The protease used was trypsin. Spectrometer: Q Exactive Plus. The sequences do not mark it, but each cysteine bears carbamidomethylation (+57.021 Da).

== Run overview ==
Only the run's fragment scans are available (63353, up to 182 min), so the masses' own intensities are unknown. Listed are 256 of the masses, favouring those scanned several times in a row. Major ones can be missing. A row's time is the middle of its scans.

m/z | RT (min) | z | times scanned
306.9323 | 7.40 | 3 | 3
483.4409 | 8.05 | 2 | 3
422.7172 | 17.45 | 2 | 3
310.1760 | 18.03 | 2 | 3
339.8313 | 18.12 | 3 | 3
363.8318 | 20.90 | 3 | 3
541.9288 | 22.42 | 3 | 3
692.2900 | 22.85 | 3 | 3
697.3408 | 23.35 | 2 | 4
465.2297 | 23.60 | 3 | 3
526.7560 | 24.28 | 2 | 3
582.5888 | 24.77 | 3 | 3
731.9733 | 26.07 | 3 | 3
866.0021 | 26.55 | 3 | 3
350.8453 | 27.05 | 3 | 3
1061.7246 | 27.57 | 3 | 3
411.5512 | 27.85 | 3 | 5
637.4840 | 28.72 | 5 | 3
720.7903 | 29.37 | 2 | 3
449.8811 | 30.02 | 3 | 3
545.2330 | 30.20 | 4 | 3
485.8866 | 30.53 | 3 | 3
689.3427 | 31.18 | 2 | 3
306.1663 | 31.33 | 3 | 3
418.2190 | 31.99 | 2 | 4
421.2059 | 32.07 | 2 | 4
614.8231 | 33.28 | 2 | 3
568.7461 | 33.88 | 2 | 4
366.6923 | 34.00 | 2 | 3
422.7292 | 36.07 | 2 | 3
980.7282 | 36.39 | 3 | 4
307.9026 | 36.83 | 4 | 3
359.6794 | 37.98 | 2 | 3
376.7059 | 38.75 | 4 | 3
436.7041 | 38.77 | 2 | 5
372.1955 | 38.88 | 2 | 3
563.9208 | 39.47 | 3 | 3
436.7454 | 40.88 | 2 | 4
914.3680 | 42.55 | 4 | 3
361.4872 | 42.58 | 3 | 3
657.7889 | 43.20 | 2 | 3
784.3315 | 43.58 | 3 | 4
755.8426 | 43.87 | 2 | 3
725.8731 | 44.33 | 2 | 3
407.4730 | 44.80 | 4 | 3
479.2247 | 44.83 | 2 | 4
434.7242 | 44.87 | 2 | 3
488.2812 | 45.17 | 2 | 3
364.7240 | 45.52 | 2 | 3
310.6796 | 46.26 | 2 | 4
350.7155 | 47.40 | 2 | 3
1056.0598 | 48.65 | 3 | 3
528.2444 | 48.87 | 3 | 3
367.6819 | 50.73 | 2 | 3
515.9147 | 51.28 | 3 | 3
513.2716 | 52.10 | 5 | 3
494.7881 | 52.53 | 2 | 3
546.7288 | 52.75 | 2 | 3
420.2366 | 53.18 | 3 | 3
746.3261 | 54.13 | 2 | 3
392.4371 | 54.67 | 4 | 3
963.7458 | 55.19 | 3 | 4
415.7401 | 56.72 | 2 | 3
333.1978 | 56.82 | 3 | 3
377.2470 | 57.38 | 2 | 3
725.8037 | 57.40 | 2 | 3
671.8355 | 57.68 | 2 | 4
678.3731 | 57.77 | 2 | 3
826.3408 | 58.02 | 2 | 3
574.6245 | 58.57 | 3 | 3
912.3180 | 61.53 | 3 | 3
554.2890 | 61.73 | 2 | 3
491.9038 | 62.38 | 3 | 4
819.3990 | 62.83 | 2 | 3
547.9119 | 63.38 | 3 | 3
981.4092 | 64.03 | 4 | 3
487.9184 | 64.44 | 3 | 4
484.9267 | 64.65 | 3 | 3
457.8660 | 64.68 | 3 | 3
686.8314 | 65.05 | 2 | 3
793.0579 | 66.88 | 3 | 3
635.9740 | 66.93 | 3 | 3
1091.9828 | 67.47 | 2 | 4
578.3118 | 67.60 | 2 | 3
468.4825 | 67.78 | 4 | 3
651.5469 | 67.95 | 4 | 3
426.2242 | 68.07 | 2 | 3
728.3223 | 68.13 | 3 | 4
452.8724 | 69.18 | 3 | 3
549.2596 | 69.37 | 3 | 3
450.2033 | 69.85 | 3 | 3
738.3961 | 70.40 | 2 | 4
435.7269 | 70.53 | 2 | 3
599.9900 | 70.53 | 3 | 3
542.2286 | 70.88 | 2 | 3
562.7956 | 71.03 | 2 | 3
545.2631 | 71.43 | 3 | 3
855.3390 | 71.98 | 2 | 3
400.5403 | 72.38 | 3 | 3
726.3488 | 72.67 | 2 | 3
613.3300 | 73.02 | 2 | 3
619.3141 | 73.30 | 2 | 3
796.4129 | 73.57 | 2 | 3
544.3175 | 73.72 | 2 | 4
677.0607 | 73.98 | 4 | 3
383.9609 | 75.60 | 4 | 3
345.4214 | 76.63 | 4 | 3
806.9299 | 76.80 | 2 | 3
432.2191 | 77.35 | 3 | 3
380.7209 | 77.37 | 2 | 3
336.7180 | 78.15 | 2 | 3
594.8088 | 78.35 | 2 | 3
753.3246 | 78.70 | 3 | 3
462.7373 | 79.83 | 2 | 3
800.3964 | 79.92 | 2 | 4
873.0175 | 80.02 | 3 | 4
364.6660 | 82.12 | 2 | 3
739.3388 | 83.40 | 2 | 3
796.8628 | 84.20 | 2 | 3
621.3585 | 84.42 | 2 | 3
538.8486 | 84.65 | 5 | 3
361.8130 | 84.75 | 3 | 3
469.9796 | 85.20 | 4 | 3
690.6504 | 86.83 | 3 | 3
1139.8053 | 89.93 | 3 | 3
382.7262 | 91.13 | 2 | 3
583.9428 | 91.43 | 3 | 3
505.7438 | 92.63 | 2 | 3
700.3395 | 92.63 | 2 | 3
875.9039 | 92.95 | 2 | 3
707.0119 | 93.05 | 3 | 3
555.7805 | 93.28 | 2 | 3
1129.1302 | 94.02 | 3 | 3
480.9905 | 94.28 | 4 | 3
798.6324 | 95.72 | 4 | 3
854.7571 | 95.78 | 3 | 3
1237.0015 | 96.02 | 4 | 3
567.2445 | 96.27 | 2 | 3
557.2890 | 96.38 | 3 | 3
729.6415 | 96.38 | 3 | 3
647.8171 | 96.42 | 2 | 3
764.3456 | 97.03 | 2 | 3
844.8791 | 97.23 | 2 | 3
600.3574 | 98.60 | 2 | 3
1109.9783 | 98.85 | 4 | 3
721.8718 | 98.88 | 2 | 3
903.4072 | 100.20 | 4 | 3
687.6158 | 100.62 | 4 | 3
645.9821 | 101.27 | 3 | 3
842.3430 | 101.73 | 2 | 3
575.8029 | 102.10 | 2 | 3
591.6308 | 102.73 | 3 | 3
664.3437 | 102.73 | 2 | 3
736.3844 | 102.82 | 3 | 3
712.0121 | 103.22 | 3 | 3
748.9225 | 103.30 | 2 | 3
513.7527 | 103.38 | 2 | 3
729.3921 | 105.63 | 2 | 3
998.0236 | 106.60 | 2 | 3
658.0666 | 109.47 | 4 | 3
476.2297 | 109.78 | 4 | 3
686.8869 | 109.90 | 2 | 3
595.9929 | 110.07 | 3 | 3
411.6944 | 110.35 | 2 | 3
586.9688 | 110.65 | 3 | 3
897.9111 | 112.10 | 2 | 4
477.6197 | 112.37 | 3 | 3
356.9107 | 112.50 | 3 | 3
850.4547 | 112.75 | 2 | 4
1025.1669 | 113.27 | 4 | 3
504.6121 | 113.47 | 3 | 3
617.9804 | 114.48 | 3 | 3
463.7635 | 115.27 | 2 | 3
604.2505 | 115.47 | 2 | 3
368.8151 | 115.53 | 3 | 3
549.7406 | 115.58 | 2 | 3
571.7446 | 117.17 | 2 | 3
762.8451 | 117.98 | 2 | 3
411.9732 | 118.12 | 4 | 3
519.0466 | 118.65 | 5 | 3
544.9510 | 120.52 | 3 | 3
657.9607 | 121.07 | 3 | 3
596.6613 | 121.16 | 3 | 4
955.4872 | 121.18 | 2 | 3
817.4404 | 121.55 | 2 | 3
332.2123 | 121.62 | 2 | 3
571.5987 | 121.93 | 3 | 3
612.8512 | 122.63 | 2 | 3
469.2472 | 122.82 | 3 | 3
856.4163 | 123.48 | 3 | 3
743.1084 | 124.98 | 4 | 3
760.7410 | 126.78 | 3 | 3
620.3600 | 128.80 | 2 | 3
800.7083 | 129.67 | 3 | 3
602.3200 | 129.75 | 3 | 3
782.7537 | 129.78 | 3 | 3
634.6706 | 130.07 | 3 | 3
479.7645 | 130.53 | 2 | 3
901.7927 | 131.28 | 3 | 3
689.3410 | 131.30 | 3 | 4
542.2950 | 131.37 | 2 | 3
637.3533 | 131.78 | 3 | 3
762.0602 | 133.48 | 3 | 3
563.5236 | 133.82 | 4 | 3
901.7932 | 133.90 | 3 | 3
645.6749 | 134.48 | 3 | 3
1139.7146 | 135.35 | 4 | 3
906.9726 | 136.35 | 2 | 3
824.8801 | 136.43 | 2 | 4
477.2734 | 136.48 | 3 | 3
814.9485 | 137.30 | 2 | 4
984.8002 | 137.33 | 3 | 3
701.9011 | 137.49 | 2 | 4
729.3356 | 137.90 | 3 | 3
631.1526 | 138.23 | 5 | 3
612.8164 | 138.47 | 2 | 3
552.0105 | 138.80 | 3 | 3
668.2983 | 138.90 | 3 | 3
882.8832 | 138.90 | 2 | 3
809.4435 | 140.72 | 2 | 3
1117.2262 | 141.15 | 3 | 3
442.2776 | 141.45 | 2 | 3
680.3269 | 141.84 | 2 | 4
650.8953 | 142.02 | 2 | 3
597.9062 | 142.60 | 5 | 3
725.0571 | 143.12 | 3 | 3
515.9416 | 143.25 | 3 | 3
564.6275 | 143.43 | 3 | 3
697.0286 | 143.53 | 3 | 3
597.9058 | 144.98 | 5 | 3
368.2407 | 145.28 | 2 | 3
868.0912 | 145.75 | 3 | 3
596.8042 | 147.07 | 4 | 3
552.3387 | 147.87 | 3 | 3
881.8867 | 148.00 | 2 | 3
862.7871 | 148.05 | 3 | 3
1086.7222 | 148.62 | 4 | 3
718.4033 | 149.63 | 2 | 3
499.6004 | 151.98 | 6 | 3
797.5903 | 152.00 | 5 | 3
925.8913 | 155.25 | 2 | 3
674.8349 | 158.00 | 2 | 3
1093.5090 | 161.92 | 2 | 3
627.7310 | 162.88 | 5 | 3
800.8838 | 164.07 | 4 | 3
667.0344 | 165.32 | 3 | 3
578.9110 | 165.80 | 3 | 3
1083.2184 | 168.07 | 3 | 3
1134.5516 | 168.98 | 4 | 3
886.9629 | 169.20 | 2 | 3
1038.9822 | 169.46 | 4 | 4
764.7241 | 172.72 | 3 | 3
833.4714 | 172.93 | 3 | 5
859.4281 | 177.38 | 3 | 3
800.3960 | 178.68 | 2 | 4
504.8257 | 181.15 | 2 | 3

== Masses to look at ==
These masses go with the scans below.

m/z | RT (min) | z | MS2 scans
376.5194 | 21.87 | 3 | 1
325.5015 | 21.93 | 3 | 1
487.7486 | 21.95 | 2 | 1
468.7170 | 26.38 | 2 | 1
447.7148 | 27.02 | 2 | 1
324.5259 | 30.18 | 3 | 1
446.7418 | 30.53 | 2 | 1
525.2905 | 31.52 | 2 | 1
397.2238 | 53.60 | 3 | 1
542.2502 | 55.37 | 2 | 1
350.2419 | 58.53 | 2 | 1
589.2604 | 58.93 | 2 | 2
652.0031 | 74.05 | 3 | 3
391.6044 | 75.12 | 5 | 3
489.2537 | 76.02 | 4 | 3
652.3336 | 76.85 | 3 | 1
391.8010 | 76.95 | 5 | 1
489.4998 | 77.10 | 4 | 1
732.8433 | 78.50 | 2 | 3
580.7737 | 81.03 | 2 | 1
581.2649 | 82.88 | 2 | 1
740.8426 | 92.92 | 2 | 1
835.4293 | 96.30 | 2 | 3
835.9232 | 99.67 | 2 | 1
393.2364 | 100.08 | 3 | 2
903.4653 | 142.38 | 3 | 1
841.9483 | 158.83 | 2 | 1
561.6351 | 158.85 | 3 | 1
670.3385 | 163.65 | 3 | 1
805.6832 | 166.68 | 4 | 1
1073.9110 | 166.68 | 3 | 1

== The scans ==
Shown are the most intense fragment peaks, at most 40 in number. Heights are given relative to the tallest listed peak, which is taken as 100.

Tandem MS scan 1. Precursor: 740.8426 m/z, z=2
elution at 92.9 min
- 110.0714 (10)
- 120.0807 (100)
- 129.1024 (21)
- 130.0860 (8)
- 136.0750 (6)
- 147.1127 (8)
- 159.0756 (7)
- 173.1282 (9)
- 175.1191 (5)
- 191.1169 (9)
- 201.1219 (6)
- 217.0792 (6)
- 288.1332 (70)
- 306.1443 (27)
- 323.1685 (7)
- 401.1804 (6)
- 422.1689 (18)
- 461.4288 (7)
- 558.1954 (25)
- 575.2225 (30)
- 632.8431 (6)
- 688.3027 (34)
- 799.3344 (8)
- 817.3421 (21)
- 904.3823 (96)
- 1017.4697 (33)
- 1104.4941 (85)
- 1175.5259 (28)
Fragment annotation:
- imm. F, 120.08
- y7, 904.38
- y9, 1104.49
- b3-H2O, 288.13
- y5, 688.30
- y8, 1017.47
- y4, 575.22
- y10, 1175.53
- b3, 306.14
- y4-NH3, 558.20
- y6, 817.34
- y1-H2O, 129.10
- y3, 422.17
- imm. H, 110.07
- internal-SL-CO, 173.13
- y1, 147.11
- y6-H2O, 799.33
- y1-NH3, 130.09
- b2, 159.08
- internal-SL, 201.12
- internal-SE, 217.08
Peptide call: GTFASLSELH[Oxidation]CDK, fairly high

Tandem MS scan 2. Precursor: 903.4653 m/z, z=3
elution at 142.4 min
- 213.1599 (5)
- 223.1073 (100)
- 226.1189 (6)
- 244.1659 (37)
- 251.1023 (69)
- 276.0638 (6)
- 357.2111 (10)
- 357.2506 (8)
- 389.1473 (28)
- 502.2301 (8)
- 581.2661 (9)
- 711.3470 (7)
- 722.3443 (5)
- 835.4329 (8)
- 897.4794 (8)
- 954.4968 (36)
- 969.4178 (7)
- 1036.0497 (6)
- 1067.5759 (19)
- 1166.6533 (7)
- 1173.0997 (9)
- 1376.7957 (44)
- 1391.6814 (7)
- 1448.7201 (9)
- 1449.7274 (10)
Fragment annotation:
- a2, 223.11
- b2, 251.10
- y13, 1376.80
- y2, 244.17
- y9, 954.50
- internal-LCD, 389.15
- y10, 1067.58
- y21 2+, 1173.10
- y8, 897.48
- y3, 357.25
- internal-LCDL, 502.23
- y11, 1166.65
- internal-CD, 276.06
- internal-IV, 213.16
Peptide call: SYLCDLIESNHPIVLGPNNTNLPK, fairly high

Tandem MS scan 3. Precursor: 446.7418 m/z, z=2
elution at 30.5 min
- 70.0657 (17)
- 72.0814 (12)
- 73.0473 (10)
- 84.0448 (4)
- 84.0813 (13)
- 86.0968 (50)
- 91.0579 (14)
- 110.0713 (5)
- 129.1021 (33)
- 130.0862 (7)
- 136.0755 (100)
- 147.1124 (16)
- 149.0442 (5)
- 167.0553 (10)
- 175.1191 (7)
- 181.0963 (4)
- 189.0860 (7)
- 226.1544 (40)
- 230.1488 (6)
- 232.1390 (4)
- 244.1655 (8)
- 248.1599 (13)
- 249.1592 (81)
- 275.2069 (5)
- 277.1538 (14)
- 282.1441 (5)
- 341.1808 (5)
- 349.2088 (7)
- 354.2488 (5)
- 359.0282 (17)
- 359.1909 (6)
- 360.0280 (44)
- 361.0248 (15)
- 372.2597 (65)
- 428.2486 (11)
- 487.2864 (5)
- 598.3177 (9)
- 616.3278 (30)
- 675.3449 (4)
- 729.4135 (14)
Fragment annotation:
- imm. Y, 136.08
- a2, 249.16
- y3, 372.26
- imm. L/I, 86.10
- internal-PK, 226.15
- y1-H2O, 129.10
- y5, 616.33
- imm. P, 70.07
- y1, 147.11
- y6, 729.41
- b2, 277.15
- imm. K-NH3, 84.08
- y5-H2O, 598.32
- y1-NH3, 130.09
- y3-H2O, 354.25
- y4, 487.29
- y2, 275.21
- internal-DPK, 341.18
- imm. E-H2O, 84.04
Peptide call: YIEDPKK, high

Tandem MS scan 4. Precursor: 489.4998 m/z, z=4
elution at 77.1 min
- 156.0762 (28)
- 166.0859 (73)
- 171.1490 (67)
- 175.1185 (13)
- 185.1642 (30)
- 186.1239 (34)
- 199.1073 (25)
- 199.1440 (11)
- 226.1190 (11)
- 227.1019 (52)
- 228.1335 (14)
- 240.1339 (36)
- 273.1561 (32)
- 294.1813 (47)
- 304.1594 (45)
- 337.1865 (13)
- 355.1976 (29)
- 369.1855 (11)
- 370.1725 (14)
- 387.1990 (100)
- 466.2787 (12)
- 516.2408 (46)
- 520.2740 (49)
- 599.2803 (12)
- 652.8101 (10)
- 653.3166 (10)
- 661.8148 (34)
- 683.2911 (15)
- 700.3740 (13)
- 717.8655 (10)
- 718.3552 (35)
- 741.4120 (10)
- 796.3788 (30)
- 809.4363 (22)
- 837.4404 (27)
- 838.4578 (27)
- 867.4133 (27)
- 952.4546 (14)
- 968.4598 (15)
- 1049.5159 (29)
Fragment annotation:
- b4, 387.20
- y1, 166.09
- y4, 520.27
- y2, 294.18
- b13 2+, 718.36
- b12 2+, 661.81
- b3, 273.16
- internal-PEK, 355.20
- b4-NH3, 370.17
- internal-PEK-H2O, 337.19
- b6, 599.28
- b4-H2O, 369.19
- internal-PN[Deamidated]HFR, 653.32
- b12-H2O 2+, 652.81
Peptide call: SGKNPN[Deamidated]HFRPEGLPEKF, fairly high

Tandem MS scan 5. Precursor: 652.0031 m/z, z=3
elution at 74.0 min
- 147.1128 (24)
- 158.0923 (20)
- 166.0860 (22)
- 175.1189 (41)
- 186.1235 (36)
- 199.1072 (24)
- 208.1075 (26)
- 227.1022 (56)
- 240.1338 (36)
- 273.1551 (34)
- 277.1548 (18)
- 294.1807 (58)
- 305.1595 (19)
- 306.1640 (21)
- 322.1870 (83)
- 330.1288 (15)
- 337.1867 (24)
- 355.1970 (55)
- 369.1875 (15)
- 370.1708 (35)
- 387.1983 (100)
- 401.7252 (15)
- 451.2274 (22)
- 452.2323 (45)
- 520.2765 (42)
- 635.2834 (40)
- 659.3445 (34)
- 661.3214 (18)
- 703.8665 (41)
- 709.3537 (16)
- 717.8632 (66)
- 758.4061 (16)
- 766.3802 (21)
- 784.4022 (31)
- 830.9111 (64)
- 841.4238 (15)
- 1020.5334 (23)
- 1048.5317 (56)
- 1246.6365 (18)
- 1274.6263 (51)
Compared with scan 4, this peptide measures about 0.98 Da lighter. Shared peaks include scan 4's b3, b4, y1, y2 and y4. Shifted by that mass, divided by the ion's charge: scan 4's b12 2+ to 661.32, b13 2+ to 717.86.
Fragment annotation:
- b4, 387.20
- b13 2+, 717.86
- b15 2+, 830.91
- y2, 294.18
- internal-PE, 227.10
- internal-PEK, 355.20
- y4, 520.28
- internal-GK, 186.12
- b4-NH3, 370.17
- b3, 273.16
- y13 2+, 784.40
- internal-PEK-H2O, 337.19
- internal-PE-CO, 199.11
- y1, 166.09
- y2-NH3, 277.15
- b12 2+, 661.32
- b13-NH3 2+, 709.35
- y14 2+, 841.42
- b4-H2O, 369.19
Peptide call: SGKNPNHFRPEGLPEKF, fairly high

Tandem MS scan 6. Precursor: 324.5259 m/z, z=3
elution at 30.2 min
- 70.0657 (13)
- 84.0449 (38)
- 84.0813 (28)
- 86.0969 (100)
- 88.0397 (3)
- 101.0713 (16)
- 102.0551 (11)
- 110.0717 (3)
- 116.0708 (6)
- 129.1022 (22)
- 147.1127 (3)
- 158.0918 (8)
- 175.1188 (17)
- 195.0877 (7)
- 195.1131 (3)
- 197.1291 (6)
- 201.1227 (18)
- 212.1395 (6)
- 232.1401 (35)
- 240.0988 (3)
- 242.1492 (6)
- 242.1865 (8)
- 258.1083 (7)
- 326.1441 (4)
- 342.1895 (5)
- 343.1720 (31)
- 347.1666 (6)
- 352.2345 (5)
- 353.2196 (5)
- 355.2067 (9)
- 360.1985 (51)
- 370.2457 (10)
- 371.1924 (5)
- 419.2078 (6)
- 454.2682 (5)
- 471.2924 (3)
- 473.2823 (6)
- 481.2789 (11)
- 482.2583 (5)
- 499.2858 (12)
Fragment annotation:
- imm. L/I, 86.10
- y3, 360.20
- imm. E-H2O, 84.04
- y2, 232.14
- y3-NH3, 343.17
- imm. K-NH3, 84.08
- y1, 175.12
- imm. Q, 101.07
- b4, 499.29
- imm. E, 102.06
- b4-H2O, 481.28
- b3, 370.25
- y1-NH3, 158.09
- b2, 242.19
- internal-QE, 258.11
- y4, 473.28
- internal-LQ, 242.15
- internal-LQE, 371.19
- b3-H2O, 352.23
- y3-H2O, 342.19
- b3-NH3, 353.22
- b4-NH3, 482.26
- internal-QE-H2O, 240.10
- a4, 471.29
Peptide call: KLQELQGR, high

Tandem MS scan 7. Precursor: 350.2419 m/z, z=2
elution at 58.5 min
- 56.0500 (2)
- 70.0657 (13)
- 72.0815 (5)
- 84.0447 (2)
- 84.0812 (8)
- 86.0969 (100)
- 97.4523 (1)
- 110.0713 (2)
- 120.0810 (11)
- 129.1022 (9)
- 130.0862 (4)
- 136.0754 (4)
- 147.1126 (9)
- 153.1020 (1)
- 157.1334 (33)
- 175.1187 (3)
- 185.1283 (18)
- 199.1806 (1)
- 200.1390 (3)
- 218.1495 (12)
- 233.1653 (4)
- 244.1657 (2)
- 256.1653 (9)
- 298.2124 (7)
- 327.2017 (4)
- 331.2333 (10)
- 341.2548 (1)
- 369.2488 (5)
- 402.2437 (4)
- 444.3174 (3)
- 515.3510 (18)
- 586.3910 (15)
Fragment annotation:
- imm. L/I, 86.10
- a2, 157.13
- y5, 515.35
- b2, 185.13
- y6, 586.39
- y2, 218.15
- y3, 331.23
- y1-H2O, 129.10
- y1, 147.11
- b3, 256.17
- imm. K-NH3, 84.08
- internal-AIL, 298.21
- b4, 369.25
- y1-NH3, 130.09
- y4, 444.32
- y2-H2O, 200.14
- a4, 341.25
Peptide call: LAAILAK, high

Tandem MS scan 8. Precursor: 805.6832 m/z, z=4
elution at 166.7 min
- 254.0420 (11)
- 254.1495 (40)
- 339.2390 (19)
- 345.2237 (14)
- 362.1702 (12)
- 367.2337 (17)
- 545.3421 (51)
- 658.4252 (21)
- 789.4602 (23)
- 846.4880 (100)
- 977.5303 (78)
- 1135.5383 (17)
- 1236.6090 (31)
Fragment annotation:
- y8, 846.49
- y9, 977.53
- y5, 545.34
- internal-PVG, 254.15
- y7, 789.46
- y6, 658.43
- internal-PVGI, 367.23
- y3, 345.22
Peptide call: VLKDQATTSDNLFIAPVGISTAMGMISLGLR, low

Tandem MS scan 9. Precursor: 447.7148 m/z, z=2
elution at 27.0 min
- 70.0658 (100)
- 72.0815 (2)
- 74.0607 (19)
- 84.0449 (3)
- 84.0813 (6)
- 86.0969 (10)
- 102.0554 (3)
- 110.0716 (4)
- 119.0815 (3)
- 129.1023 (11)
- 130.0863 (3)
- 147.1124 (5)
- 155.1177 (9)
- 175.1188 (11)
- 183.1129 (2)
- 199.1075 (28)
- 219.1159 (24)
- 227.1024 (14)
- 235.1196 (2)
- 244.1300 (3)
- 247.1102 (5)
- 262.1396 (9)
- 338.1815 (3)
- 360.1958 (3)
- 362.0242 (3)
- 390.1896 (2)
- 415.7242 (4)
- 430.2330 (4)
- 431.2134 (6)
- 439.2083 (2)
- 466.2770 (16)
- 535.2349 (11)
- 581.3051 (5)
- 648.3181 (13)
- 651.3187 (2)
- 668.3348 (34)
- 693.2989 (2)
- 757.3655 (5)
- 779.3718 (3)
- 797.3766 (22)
Fragment annotation:
- a2, 219.12
- y6, 648.32
- y1-H2O, 129.10
- y5, 535.23
- imm. L/I, 86.10
- y2, 262.14
- imm. K-NH3, 84.08
- b2, 247.11
- y1, 147.11
- y1-NH3, 130.09
- imm. E, 102.06
- b3, 360.20
- imm. E-H2O, 84.04
- y2-H2O, 244.13
- imm. V, 72.08
- b2-CH4SO, 183.11
Peptide call: M[Oxidation]VLSGEDK, high

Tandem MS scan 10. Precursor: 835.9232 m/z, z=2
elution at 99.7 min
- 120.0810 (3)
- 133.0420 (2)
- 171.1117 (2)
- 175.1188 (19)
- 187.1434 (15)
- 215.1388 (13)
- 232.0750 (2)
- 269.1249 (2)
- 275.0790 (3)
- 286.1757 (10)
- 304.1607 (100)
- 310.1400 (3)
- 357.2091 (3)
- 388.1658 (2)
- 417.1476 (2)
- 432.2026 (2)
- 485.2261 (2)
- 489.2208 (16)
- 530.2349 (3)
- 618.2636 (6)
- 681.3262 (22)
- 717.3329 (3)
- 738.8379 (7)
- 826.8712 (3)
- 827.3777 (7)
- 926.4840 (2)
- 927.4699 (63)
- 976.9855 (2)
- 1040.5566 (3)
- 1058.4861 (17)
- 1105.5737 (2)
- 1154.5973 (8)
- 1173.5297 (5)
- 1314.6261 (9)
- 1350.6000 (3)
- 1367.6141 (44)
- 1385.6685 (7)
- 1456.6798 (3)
Fragment annotation:
- y8, 927.47
- y1, 175.12
- y4, 489.22
- a2, 187.14
- b2, 215.14
- b3, 286.18
- y11, 1314.63
- y10, 1154.60
- y12, 1385.67
- y5, 618.26
- y6, 717.33
- y9, 1040.56
- internal-CN, 275.08
- b4, 357.21
- internal-CNL, 388.17
- y3, 432.20
- imm. C(cam), 133.04
- internal-AC, 232.08
Peptide call: TIAACNLPIVQ[Deamidated]GPCR, high

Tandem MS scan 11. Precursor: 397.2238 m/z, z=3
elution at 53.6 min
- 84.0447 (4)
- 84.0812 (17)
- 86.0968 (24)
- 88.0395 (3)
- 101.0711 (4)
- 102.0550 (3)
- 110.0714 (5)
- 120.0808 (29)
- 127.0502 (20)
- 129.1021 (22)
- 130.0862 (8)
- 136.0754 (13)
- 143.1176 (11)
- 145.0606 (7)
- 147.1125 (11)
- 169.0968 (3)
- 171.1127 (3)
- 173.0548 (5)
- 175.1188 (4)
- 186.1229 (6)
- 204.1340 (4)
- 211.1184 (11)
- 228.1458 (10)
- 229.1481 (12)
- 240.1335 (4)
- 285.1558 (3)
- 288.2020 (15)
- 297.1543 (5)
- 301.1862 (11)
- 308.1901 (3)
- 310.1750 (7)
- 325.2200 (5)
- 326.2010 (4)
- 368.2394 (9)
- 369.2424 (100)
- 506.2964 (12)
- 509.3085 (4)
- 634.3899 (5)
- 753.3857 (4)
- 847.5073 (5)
Fragment annotation:
- imm. L/I, 86.10
- y1-H2O, 129.10
- imm. K-NH3, 84.08
- imm. Y, 136.08
- y4, 506.30
- y1, 147.11
- y1-NH3, 130.09
- y2, 310.18
- a2, 145.06
- internal-VKP, 325.22
- b2, 173.05
- y5, 634.39
- y7, 847.51
- y9 2+, 509.31
- internal-GIN, 285.16
- imm. D, 88.04
Peptide call: GDGINVKPVYK, low; else GDGLNVKPVYK, low
These differ only by I and L, which have the same mass.

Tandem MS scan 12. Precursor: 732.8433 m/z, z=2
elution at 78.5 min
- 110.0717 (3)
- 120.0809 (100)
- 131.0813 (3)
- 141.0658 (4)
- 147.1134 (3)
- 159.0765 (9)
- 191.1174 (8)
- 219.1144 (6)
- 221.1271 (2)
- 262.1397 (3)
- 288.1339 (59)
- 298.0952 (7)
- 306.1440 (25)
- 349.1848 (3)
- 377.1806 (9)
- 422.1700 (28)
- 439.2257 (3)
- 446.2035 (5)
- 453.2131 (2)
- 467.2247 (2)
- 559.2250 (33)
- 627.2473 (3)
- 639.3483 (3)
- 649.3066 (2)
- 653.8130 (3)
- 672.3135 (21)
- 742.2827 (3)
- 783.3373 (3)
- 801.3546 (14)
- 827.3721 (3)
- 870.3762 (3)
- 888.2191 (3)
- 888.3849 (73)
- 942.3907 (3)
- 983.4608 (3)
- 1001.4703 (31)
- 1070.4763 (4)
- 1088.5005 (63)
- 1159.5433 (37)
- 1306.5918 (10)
Relative to scan 1, this peptide measures about 16.00 Da lighter. Shared peaks include that scan's b2, b3, y1 and y3. Moved by the same mass: scan 1's y4 to 559.23, y5 to 672.31, y6 to 801.35, y7 to 888.38, y8 to 1001.47.
Fragment annotation:
- imm. F, 120.08
- y7, 888.38
- y9, 1088.50
- b3-H2O, 288.13
- y10, 1159.54
- y4, 559.23
- y8, 1001.47
- y3, 422.17
- b3, 306.14
- y5, 672.31
- y6, 801.35
- y11, 1306.59
- b2, 159.08
- b4, 377.18
- internal-FA-CO, 191.12
- internal-HC, 298.10
- internal-FA, 219.11
- b5-H2O, 446.20
- b2-H2O, 141.07
- y1, 147.11
- y7-H2O, 870.38
- a2, 131.08
- y2, 262.14
- y6-H2O, 783.34
- imm. H, 110.07
- y8-H2O, 983.46
- y11 2+, 653.81
- a4, 349.18
- internal-SELH, 467.22
Peptide call: GTFASLSELHCDK, high

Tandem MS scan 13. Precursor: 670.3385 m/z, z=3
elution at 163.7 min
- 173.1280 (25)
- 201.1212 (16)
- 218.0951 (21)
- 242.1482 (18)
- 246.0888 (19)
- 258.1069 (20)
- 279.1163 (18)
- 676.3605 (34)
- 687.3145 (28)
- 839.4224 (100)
Fragment annotation:
- y7, 839.42
- y6, 676.36
- b6, 687.31
- a2, 218.10
- internal-EQ, 258.11
- b2, 246.09
- internal-QI, 242.15
Peptide call: NMAEQIIQEIYSQVQSK, fairly high

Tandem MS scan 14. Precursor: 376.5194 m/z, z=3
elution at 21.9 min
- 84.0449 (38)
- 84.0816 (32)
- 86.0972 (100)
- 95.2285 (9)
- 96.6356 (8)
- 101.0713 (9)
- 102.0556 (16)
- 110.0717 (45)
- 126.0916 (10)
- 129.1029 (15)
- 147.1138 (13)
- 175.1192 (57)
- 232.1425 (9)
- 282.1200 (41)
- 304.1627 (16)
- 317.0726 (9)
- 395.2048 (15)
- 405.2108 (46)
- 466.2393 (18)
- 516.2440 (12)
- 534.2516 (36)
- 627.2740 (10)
Fragment annotation:
- imm. L/I, 86.10
- y1, 175.12
- y3, 405.21
- imm. H, 110.07
- b3, 282.12
- imm. E-H2O, 84.04
- y4, 534.25
- b5, 466.24
- y2, 304.16
- imm. E, 102.06
- b4, 395.20
- y4-H2O, 516.24
- imm. Q, 101.07
Peptide call: SGHLAQETER, high

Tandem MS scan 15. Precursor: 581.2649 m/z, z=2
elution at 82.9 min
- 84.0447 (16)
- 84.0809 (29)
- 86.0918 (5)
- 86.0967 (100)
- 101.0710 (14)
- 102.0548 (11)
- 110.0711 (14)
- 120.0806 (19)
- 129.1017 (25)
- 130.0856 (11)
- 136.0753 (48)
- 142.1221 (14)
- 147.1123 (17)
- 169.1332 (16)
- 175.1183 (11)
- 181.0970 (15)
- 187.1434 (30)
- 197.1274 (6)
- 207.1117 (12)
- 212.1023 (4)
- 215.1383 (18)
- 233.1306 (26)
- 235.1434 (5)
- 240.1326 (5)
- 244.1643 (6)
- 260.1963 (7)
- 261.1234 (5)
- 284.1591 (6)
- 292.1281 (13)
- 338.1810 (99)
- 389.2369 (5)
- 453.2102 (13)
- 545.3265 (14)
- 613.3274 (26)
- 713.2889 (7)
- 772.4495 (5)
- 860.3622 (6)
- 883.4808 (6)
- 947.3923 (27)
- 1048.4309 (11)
Fragment annotation:
- imm. L/I, 86.10
- y2, 338.18
- imm. Y, 136.08
- a2, 187.14
- y7, 947.39
- imm. F, 120.08
- b2, 215.14
- imm. E-H2O, 84.04
- y3, 453.21
- imm. E, 102.05
- y1, 175.12
- y8, 1048.43
- y5, 713.29
- b3-H2O, 284.16
- y6, 860.36
- b2-H2O, 197.13
Peptide call: ITSFMEN[Deamidated]YR, high

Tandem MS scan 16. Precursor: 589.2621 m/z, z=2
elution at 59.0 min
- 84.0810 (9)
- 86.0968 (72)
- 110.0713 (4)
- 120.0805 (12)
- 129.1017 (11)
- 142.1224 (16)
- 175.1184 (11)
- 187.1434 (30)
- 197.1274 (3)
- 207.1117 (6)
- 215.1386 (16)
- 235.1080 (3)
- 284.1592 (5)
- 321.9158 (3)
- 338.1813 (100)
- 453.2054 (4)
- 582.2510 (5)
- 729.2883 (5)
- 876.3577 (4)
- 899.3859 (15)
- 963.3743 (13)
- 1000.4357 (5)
Relative to scan 15, the neutral mass is about 15.99 Da heavier. Shared peaks include that scan's b2, y1, y2 and y3. Moved by the same mass: that scan's y5 to 729.29, y6 to 876.36, y7 to 963.37.
Fragment annotation:
- y2, 338.18
- imm. L/I, 86.10
- a2, 187.14
- b2, 215.14
- y7-CH4SO, 899.39
- y7, 963.37
- imm. F, 120.08
- y1, 175.12
- internal-SF-CO, 207.11
- b3-H2O, 284.16
- y8-CH4SO, 1000.44
- y5, 729.29
- y4, 582.25
- y6, 876.36
- y3, 453.21
- b2-H2O, 197.13
- internal-SF, 235.11
Peptide call: ITSFM[Oxidation]EN[Deamidated]YR, high

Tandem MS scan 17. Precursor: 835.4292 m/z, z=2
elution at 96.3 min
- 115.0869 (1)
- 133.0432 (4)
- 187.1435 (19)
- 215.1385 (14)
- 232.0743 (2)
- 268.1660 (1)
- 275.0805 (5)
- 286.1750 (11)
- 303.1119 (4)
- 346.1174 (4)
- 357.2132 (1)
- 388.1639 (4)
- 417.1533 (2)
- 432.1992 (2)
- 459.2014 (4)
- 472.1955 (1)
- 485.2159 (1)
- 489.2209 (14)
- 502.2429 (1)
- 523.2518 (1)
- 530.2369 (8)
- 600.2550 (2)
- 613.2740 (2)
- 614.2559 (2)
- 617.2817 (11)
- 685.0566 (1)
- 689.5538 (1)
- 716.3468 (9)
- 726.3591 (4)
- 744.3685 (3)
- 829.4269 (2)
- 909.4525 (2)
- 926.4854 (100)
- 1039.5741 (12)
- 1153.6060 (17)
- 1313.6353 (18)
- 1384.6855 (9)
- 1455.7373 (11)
Relative to scan 10, this peptide measures about 0.99 Da lighter. Shared peaks include that scan's b2, b3, b4, y3 and y4. Shifted by that mass: scan 10's y5 to 617.28, y6 to 716.35, y8 to 926.49, y9 to 1039.57, y10 to 1153.61.
Fragment annotation:
- y8, 926.49
- a2, 187.14
- y11, 1313.64
- y10, 1153.61
- b2, 215.14
- y4, 489.22
- y9, 1039.57
- y5, 617.28
- b3, 286.18
- y13, 1455.74
- y6, 716.35
- y12, 1384.69
- internal-CN, 275.08
- internal-CNL, 388.16
- internal-ACNL, 459.20
- b7-H2O, 726.36
- internal-AAC, 303.11
- internal-ACN, 346.12
- imm. C(cam), 133.04
- b7, 744.37
- b6-NH3, 614.26
- b6-H2O, 613.27
- internal-AC, 232.07
- y7, 829.43
- y8-NH3, 909.45
- internal-AACN, 417.15
- y3, 432.20
- y5-NH3, 600.26
- internal-CNLP, 485.22
- b3-H2O, 268.17
- b4, 357.21
- y4-NH3, 472.20
Peptide call: TIAACNLPIVQGPCR, high

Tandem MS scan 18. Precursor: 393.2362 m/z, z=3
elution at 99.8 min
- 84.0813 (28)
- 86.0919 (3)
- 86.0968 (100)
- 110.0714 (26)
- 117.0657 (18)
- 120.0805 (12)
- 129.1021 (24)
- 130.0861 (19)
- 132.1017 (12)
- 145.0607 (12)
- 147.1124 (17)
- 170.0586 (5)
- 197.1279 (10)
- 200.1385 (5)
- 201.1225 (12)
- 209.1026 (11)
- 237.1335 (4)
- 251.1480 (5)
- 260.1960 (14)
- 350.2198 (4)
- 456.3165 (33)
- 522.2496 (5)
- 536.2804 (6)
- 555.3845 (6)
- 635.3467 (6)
Fragment annotation:
- imm. L/I, 86.10
- y4, 456.32
- imm. K-NH3, 84.08
- imm. H, 110.07
- y1-H2O, 129.10
- y1-NH3, 130.09
- a2, 117.07
- y1, 147.11
- y2, 260.20
- b2, 145.06
- internal-VP, 197.13
- y5, 555.38
- internal-LH, 251.15
- internal-HV, 237.13
- internal-LHV, 350.22
Peptide call: SGDLLHVPVIK, fairly high

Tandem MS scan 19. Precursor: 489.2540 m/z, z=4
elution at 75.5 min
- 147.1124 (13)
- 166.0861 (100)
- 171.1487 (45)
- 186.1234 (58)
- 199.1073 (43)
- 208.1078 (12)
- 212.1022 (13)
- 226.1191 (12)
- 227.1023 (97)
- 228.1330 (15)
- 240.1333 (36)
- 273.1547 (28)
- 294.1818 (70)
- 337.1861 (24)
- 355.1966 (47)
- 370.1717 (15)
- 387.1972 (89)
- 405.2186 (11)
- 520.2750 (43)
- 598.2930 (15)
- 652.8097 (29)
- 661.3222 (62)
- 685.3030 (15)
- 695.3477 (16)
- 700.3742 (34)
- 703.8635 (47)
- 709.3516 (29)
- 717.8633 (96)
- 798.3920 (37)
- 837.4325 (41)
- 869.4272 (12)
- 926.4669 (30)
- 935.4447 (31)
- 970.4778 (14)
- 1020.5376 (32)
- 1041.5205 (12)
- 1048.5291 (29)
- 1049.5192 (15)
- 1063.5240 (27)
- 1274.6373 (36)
Same neutral mass as scan 5, in a different charge state. The peaks in common include that scan's b3, b4, b12 2+, b13 2+, y1, y2 and y4.
Fragment annotation:
- y1, 166.09
- internal-PE, 227.10
- b13 2+, 717.86
- b4, 387.20
- y2, 294.18
- b12 2+, 661.32
- internal-GK, 186.12
- internal-PEK, 355.20
- y4, 520.28
- internal-PE-CO, 199.11
- b12-NH3 2+, 652.81
- b13-NH3 2+, 709.35
- b3, 273.15
- internal-PEK-H2O, 337.19
- b6, 598.29
- b4-NH3, 370.17
- internal-NP, 212.10
Peptide call: SGKNPNHFRPEGLPEKF, fairly high

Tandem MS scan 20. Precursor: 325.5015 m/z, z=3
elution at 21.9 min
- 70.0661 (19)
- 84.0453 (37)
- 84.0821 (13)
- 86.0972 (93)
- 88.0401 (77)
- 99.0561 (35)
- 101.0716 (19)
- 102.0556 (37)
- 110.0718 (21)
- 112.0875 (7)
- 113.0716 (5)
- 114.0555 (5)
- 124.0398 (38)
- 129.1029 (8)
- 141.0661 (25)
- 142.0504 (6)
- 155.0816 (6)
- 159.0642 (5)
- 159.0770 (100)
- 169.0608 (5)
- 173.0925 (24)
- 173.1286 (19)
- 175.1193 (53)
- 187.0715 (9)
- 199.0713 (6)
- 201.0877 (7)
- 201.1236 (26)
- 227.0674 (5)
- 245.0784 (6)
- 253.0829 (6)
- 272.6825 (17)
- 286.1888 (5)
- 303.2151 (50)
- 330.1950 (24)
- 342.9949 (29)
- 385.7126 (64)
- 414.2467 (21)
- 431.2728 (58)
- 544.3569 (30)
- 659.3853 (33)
Fragment annotation:
- a2, 159.08
- imm. L/I, 86.10
- a1, 88.04
- y6-H2O 2+, 385.71
- y3, 431.27
- y1, 175.12
- y2, 303.22
- imm. E-H2O, 84.05
- imm. E, 102.06
- y5, 659.39
- y4, 544.36
- y5 2+, 330.20
- internal-AE-CO, 173.09
- y3-NH3, 414.25
- imm. Q, 101.07
- y4 2+, 272.68
- imm. K-NH3, 84.08
- b2, 187.07
- internal-AE, 201.09
- imm. R-NH3, 112.09
- internal-ED, 245.08
- y2-NH3, 286.19
- b2-H2O, 169.06
- internal-ED-H2O, 227.07
Peptide call: DAEDLQKR, high

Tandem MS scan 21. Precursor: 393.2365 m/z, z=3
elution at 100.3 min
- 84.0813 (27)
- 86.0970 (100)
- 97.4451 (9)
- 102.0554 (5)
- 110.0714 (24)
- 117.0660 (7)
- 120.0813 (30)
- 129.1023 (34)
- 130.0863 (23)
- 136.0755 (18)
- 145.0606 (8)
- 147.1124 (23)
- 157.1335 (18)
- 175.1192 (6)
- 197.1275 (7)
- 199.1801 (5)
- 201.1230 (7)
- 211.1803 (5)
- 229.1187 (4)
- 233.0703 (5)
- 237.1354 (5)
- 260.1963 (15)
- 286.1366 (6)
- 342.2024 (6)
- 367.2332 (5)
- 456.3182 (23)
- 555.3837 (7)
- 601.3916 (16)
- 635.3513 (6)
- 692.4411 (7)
The same precursor as scan 18. The peaks in common include that scan's b2, y1, y2, y4 and y5.
Fragment annotation:
- imm. L/I, 86.10
- y1-H2O, 129.10
- imm. K-NH3, 84.08
- imm. H, 110.07
- y4, 456.32
- y1-NH3, 130.09
- y1, 147.11
- y2, 260.20
- b2, 145.06
- internal-DL-CO, 201.12
- a2, 117.07
- y6, 692.44
- internal-VP, 197.13
- y5, 555.38
- internal-GDL, 286.14
- internal-DLL, 342.20
- internal-HV, 237.14
- internal-DL, 229.12
Peptide call: SGDLLHVPVIK, fairly high

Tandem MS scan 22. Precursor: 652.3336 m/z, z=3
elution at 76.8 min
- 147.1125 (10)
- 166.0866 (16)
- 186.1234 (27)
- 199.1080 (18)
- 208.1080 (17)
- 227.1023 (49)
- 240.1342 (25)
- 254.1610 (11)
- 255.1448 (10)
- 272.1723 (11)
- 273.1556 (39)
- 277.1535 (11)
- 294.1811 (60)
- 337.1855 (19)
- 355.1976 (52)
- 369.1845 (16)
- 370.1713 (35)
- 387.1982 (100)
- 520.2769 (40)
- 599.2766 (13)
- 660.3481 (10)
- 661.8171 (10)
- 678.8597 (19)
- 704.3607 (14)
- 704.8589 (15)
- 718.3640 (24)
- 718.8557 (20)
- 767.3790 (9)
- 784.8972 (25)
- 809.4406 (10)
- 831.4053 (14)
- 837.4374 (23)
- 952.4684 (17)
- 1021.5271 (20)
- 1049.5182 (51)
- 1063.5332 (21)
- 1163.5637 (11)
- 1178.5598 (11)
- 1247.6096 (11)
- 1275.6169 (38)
Same neutral mass as scan 4, at another charge and at about the same time. The peaks in common include scan 4's b3, b4, b6, b12 2+, b13 2+, y1, y2 and y4.
Fragment annotation:
- b4, 387.20
- y2, 294.18
- internal-PEK, 355.20
- internal-PE, 227.10
- y4, 520.28
- b3, 273.16
- b4-NH3, 370.17
- internal-GK, 186.12
- y13 2+, 784.90
- b13 2+, 718.36
- y11 2+, 678.86
- y6-NH3 2+, 337.19
- internal-PE-CO, 199.11
- y1, 166.09
- b4-H2O, 369.18
- b15 2+, 831.41
- b6, 599.28
- y2-NH3, 277.15
- internal-RP, 254.16
- b12 2+, 661.82
- b3-H2O, 255.14
Peptide call: SGKNPN[Deamidated]HFRPEGLPEKF, fairly high

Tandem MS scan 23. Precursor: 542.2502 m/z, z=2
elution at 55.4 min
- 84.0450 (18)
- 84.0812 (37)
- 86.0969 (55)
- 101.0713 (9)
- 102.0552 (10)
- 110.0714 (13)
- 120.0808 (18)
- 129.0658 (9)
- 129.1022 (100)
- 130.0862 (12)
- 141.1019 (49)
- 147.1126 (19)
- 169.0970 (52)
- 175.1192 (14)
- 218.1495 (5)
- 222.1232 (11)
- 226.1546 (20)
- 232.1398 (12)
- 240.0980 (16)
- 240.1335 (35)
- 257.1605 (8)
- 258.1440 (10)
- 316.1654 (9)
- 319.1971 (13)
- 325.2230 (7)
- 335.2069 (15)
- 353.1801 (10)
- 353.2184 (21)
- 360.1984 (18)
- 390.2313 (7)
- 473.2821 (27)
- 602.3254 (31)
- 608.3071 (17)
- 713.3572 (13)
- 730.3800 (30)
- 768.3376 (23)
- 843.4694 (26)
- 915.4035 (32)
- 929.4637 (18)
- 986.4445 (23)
Fragment annotation:
- y1-H2O, 129.10
- b2, 169.10
- a2, 141.10
- imm. K-NH3, 84.08
- y8, 915.40
- y7, 768.34
- y9, 986.44
- y1, 147.11
- imm. F, 120.08
- y6, 608.31
- y3, 319.20
- y1-NH3, 130.09
- b3, 316.17
- y4, 390.23
- y2, 218.15
Peptide call: PAFCSMATAK, high

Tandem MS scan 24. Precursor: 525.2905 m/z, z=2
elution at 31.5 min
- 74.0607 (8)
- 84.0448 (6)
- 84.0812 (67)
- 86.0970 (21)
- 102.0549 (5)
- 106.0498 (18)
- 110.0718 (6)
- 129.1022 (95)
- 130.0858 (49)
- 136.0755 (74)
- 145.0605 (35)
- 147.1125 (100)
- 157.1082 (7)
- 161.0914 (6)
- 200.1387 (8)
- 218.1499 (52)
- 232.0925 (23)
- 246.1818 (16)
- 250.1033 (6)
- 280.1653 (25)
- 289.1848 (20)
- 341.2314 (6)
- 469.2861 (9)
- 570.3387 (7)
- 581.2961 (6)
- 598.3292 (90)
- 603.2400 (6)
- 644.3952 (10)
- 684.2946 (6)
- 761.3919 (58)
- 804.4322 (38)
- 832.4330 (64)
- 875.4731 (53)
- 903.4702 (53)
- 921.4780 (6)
Fragment annotation:
- y1, 147.11
- y1-H2O, 129.10
- b5, 598.33
- imm. Y, 136.08
- imm. K-NH3, 84.08
- b7, 832.43
- b6, 761.39
- y8-H2O, 875.47
- b8, 903.47
- y2, 218.15
- y1-NH3, 130.09
- y7-H2O, 804.43
- imm. L/I, 86.10
- y3, 289.18
- b4, 469.29
- y2-H2O, 200.14
- a5, 570.34
- y5, 581.30
- imm. E-H2O, 84.04
- b3, 341.23
- imm. E, 102.05
Peptide call: RALQEYAAK, high

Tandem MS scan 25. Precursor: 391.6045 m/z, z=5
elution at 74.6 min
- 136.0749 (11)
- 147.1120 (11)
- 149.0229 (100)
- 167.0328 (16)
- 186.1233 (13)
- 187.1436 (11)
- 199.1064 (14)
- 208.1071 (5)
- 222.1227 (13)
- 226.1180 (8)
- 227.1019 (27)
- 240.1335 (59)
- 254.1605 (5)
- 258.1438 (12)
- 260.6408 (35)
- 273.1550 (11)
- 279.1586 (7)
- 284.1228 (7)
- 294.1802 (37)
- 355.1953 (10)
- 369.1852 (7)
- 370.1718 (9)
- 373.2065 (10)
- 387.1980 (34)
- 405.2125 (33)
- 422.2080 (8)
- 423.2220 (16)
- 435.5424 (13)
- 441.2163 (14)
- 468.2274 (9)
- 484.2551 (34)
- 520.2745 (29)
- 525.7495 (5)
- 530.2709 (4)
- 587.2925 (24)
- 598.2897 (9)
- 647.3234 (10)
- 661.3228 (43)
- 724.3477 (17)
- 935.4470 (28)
The same neutral mass as scan 19, at another charge. Shared peaks include scan 19's b3, b4, b6, b12 2+, y2 and y4.
Fragment annotation:
- internal-EK-H2O, 240.13
- b12 2+, 661.32
- y2, 294.18
- y4 2+, 260.64
- b4, 387.20
- y3-H2O, 405.21
- y4, 520.27
- internal-PE, 227.10
- y3, 423.22
- internal-PE-CO, 199.11
- b12 3+, 441.22
- internal-GK, 186.12
- internal-EK, 258.14
- b3, 273.16
- internal-PEK, 355.20
- b6, 598.29
- b4-NH3, 370.17
- b11 3+, 422.21
- b4-H2O, 369.19
- internal-PEG, 284.12
- internal-RP, 254.16
- internal-FRPE, 530.27
Peptide call: SGKNPNHFRPEGLPEKF, high

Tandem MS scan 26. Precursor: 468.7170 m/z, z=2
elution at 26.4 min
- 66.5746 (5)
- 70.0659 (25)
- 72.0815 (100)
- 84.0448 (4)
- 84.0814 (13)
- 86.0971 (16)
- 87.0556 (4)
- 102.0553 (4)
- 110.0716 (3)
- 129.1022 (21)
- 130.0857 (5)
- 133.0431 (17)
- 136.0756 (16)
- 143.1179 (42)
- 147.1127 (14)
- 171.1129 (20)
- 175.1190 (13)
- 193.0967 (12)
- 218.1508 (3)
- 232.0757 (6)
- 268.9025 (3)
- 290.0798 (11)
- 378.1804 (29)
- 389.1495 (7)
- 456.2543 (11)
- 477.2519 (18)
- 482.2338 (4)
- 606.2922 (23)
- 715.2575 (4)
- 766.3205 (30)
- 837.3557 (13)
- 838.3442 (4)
Fragment annotation:
- imm. V, 72.08
- a2, 143.12
- y6, 766.32
- y3, 378.18
- y5, 606.29
- y1-H2O, 129.10
- b2, 171.11
- y4, 477.25
- imm. C(cam), 133.04
- y1, 147.11
- y7, 837.36
- imm. K-NH3, 84.08
- internal-CE, 290.08
- internal-CEV, 389.15
- internal-AC, 232.08
- y1-NH3, 130.09
- imm. E-H2O, 84.04
- imm. E, 102.06
- y2, 218.15
Peptide call: VACEVCAK, high

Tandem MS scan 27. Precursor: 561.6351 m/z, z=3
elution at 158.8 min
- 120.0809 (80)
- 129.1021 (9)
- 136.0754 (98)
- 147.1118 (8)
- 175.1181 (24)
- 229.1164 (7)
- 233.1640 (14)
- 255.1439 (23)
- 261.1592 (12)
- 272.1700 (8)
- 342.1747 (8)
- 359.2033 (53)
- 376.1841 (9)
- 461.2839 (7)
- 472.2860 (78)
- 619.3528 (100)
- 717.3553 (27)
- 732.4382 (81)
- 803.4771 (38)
Fragment annotation:
- y5, 619.35
- imm. Y, 136.08
- y6, 732.44
- imm. F, 120.08
- y4, 472.29
- y3, 359.20
- y7, 803.48
- b6, 717.36
- y1, 175.12
- y2-NH3, 255.14
- internal-FL-CO, 233.16
- internal-FL, 261.16
- b3, 376.18
- y3-NH3, 342.17
- y2, 272.17
- b2, 229.12
Peptide call: IDFLNNYALFLSPR, high

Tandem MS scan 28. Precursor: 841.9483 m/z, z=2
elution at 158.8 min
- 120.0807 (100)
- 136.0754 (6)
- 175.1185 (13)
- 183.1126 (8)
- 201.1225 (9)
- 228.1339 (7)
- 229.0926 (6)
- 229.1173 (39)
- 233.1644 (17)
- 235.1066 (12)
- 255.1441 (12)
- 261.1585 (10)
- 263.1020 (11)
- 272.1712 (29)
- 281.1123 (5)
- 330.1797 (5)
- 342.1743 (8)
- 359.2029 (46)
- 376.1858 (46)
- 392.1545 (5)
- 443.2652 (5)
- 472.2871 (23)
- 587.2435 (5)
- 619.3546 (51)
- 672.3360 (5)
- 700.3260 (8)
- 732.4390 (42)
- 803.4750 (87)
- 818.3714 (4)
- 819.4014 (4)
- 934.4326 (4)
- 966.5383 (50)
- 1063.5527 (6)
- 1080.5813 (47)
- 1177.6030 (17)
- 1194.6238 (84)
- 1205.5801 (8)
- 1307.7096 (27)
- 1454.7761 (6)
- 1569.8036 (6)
The same neutral mass as scan 27, in a different charge state and at about the same time. The peaks in common include that scan's b3, y1, y2, y3, y4, y5, y6 and y7.
Fragment annotation:
- imm. F, 120.08
- y7, 803.48
- y10, 1194.62
- y5, 619.35
- y8, 966.54
- y9, 1080.58
- b3, 376.19
- y3, 359.20
- y6, 732.44
- b2, 229.12
- y2, 272.17
- y11, 1307.71
- y4, 472.29
- y10-NH3, 1177.60
- internal-FL-CO, 233.16
- y1, 175.12
- y2-NH3, 255.14
- internal-YA, 235.11
- internal-DF, 263.10
- internal-FL, 261.16
- a2, 201.12
- b6-NH3, 700.33
- y3-NH3, 342.17
- internal-LN, 228.13
- imm. Y, 136.08
- y12, 1454.78
- y9-NH3, 1063.55
- y13, 1569.80
- internal-NN, 229.09
- internal-NNY, 392.15
- b8-NH3, 934.43
Peptide call: IDFLNNYALFLSPR, high

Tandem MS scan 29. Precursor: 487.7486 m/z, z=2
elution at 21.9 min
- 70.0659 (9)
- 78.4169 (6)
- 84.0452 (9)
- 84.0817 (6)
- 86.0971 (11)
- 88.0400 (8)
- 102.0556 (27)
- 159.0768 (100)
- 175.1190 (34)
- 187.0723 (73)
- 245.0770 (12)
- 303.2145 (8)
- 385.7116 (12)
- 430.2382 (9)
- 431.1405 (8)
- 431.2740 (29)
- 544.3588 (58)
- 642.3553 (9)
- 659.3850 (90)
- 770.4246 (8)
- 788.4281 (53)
The same neutral mass as scan 20, at another charge and at about the same time. The peaks in common include that scan's b2, y1, y2, y3, y4 and y5.
Fragment annotation:
- a2, 159.08
- y5, 659.39
- b2, 187.07
- y4, 544.36
- y6, 788.43
- y1, 175.12
- y3, 431.27
- imm. E, 102.06
- internal-ED, 245.08
- y6-H2O 2+, 385.71
- imm. L/I, 86.10
- imm. E-H2O, 84.05
- y7 2+, 430.24
- y5-NH3, 642.36
- y2, 303.21
- a1, 88.04
- y6-H2O, 770.42
- b4, 431.14
- imm. K-NH3, 84.08
Peptide call: DAEDLQKR, high

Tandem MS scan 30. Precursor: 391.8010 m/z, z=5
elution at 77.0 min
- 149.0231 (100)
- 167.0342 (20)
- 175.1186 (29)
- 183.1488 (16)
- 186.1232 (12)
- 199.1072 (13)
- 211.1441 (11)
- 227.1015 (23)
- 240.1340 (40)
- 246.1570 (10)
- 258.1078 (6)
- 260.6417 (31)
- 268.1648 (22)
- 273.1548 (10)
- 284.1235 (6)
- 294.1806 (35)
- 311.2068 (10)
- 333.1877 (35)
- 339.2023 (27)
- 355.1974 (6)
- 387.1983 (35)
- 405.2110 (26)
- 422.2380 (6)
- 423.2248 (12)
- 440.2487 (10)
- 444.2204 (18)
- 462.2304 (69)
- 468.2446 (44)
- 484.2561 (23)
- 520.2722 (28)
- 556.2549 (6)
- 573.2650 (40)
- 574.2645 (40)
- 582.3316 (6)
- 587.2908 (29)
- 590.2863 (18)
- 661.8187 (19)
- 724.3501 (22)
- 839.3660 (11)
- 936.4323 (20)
The same neutral mass as scan 4, at another charge and at about the same time. The peaks in common include scan 4's b3, b4, b12 2+, y2 and y4.
Fragment annotation:
- y2, 294.18
- b4, 387.20
- y4 2+, 260.64
- y4, 520.27
- y3-H2O, 405.21
- b5, 484.26
- internal-GLP, 268.16
- b12 2+, 661.82
- y3, 423.22
- b3, 273.15
- internal-PEG, 284.12
- internal-PEK, 355.20
Peptide call: SGKNPN[Deamidated]HFRPEGLPEKF, medium; else SGKN[Deamidated]PNHFRPEGLPEKF, very low
The site of the modification is ambiguous.

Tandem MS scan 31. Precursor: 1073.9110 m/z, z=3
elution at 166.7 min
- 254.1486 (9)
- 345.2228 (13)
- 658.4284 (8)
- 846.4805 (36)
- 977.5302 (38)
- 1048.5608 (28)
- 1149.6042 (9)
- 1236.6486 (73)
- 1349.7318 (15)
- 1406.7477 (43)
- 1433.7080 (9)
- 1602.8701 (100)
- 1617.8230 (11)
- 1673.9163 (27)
Fragment annotation:
- y16, 1602.87
- y12, 1236.65
- y14, 1406.75
- y9, 977.53
- y8, 846.48
- y10, 1048.56
- y17, 1673.92
- y13, 1349.73
- y3, 345.22
- b15, 1617.82
- internal-PVG, 254.15
- b13, 1433.71
- y11, 1149.60
- y6, 658.43
Peptide call: VLKDQATTSDNLFIAPVGISTAMGMISLGLR, fairly high

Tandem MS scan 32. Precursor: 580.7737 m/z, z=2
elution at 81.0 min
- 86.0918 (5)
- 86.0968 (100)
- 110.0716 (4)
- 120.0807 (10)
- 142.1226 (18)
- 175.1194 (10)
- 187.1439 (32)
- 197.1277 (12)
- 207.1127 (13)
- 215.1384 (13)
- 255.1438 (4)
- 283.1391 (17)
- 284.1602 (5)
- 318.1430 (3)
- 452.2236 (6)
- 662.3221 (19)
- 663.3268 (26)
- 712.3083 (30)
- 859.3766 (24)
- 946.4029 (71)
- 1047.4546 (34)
Relative to scan 15, the neutral mass is about 0.98 Da lighter. Shared peaks include that scan's b2 and y1. Moved by the same mass: that scan's y3 to 452.22, y5 to 712.31, y6 to 859.38, y7 to 946.40, y8 to 1047.45.
Fragment annotation:
- imm. L/I, 86.10
- y7, 946.40
- y8, 1047.45
- a2, 187.14
- y5, 712.31
- y6, 859.38
- b2, 215.14
- b2-H2O, 197.13
- imm. F, 120.08
- y1, 175.12
- y3, 452.22
- b3-H2O, 284.16
Peptide call: ITSFMENYR, high

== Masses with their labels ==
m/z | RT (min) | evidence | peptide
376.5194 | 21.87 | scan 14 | SGHLAQETER
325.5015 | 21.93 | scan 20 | DAEDLQKR
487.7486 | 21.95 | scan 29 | DAEDLQKR
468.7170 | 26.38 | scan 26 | VACEVCAK
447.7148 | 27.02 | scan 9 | M[Oxidation]VLSGEDK
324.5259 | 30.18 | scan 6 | KLQELQGR
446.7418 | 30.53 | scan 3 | YIEDPKK
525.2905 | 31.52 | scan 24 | RALQEYAAK
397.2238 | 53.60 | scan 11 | GDGINVKPVYK (I or L uncertain)
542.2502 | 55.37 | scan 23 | PAFCSMATAK
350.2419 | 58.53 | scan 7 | LAAILAK
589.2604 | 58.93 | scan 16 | ITSFM[Oxidation]EN[Deamidated]YR
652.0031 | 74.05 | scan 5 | SGKNPNHFRPEGLPEKF
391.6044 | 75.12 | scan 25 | SGKNPNHFRPEGLPEKF
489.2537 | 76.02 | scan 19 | SGKNPNHFRPEGLPEKF
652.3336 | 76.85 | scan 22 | SGKNPN[Deamidated]HFRPEGLPEKF
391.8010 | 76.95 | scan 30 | SGKNPN[Deamidated]HFRPEGLPEKF (uncertain)
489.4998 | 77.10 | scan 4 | SGKNPN[Deamidated]HFRPEGLPEKF
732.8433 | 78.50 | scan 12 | GTFASLSELHCDK
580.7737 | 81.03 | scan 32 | ITSFMENYR
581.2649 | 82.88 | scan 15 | ITSFMEN[Deamidated]YR
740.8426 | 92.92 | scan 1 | GTFASLSELH[Oxidation]CDK
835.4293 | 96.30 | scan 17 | TIAACNLPIVQGPCR
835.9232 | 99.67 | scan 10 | TIAACNLPIVQ[Deamidated]GPCR
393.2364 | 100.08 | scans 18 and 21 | SGDLLHVPVIK
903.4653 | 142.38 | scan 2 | SYLCDLIESNHPIVLGPNNTNLPK
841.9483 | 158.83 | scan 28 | IDFLNNYALFLSPR
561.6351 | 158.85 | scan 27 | IDFLNNYALFLSPR
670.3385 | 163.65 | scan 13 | NMAEQIIQEIYSQVQSK
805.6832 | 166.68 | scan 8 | VLKDQATTSDNLFIAPVGISTAMGMISLGLR (uncertain)
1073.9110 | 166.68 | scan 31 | VLKDQATTSDNLFIAPVGISTAMGMISLGLR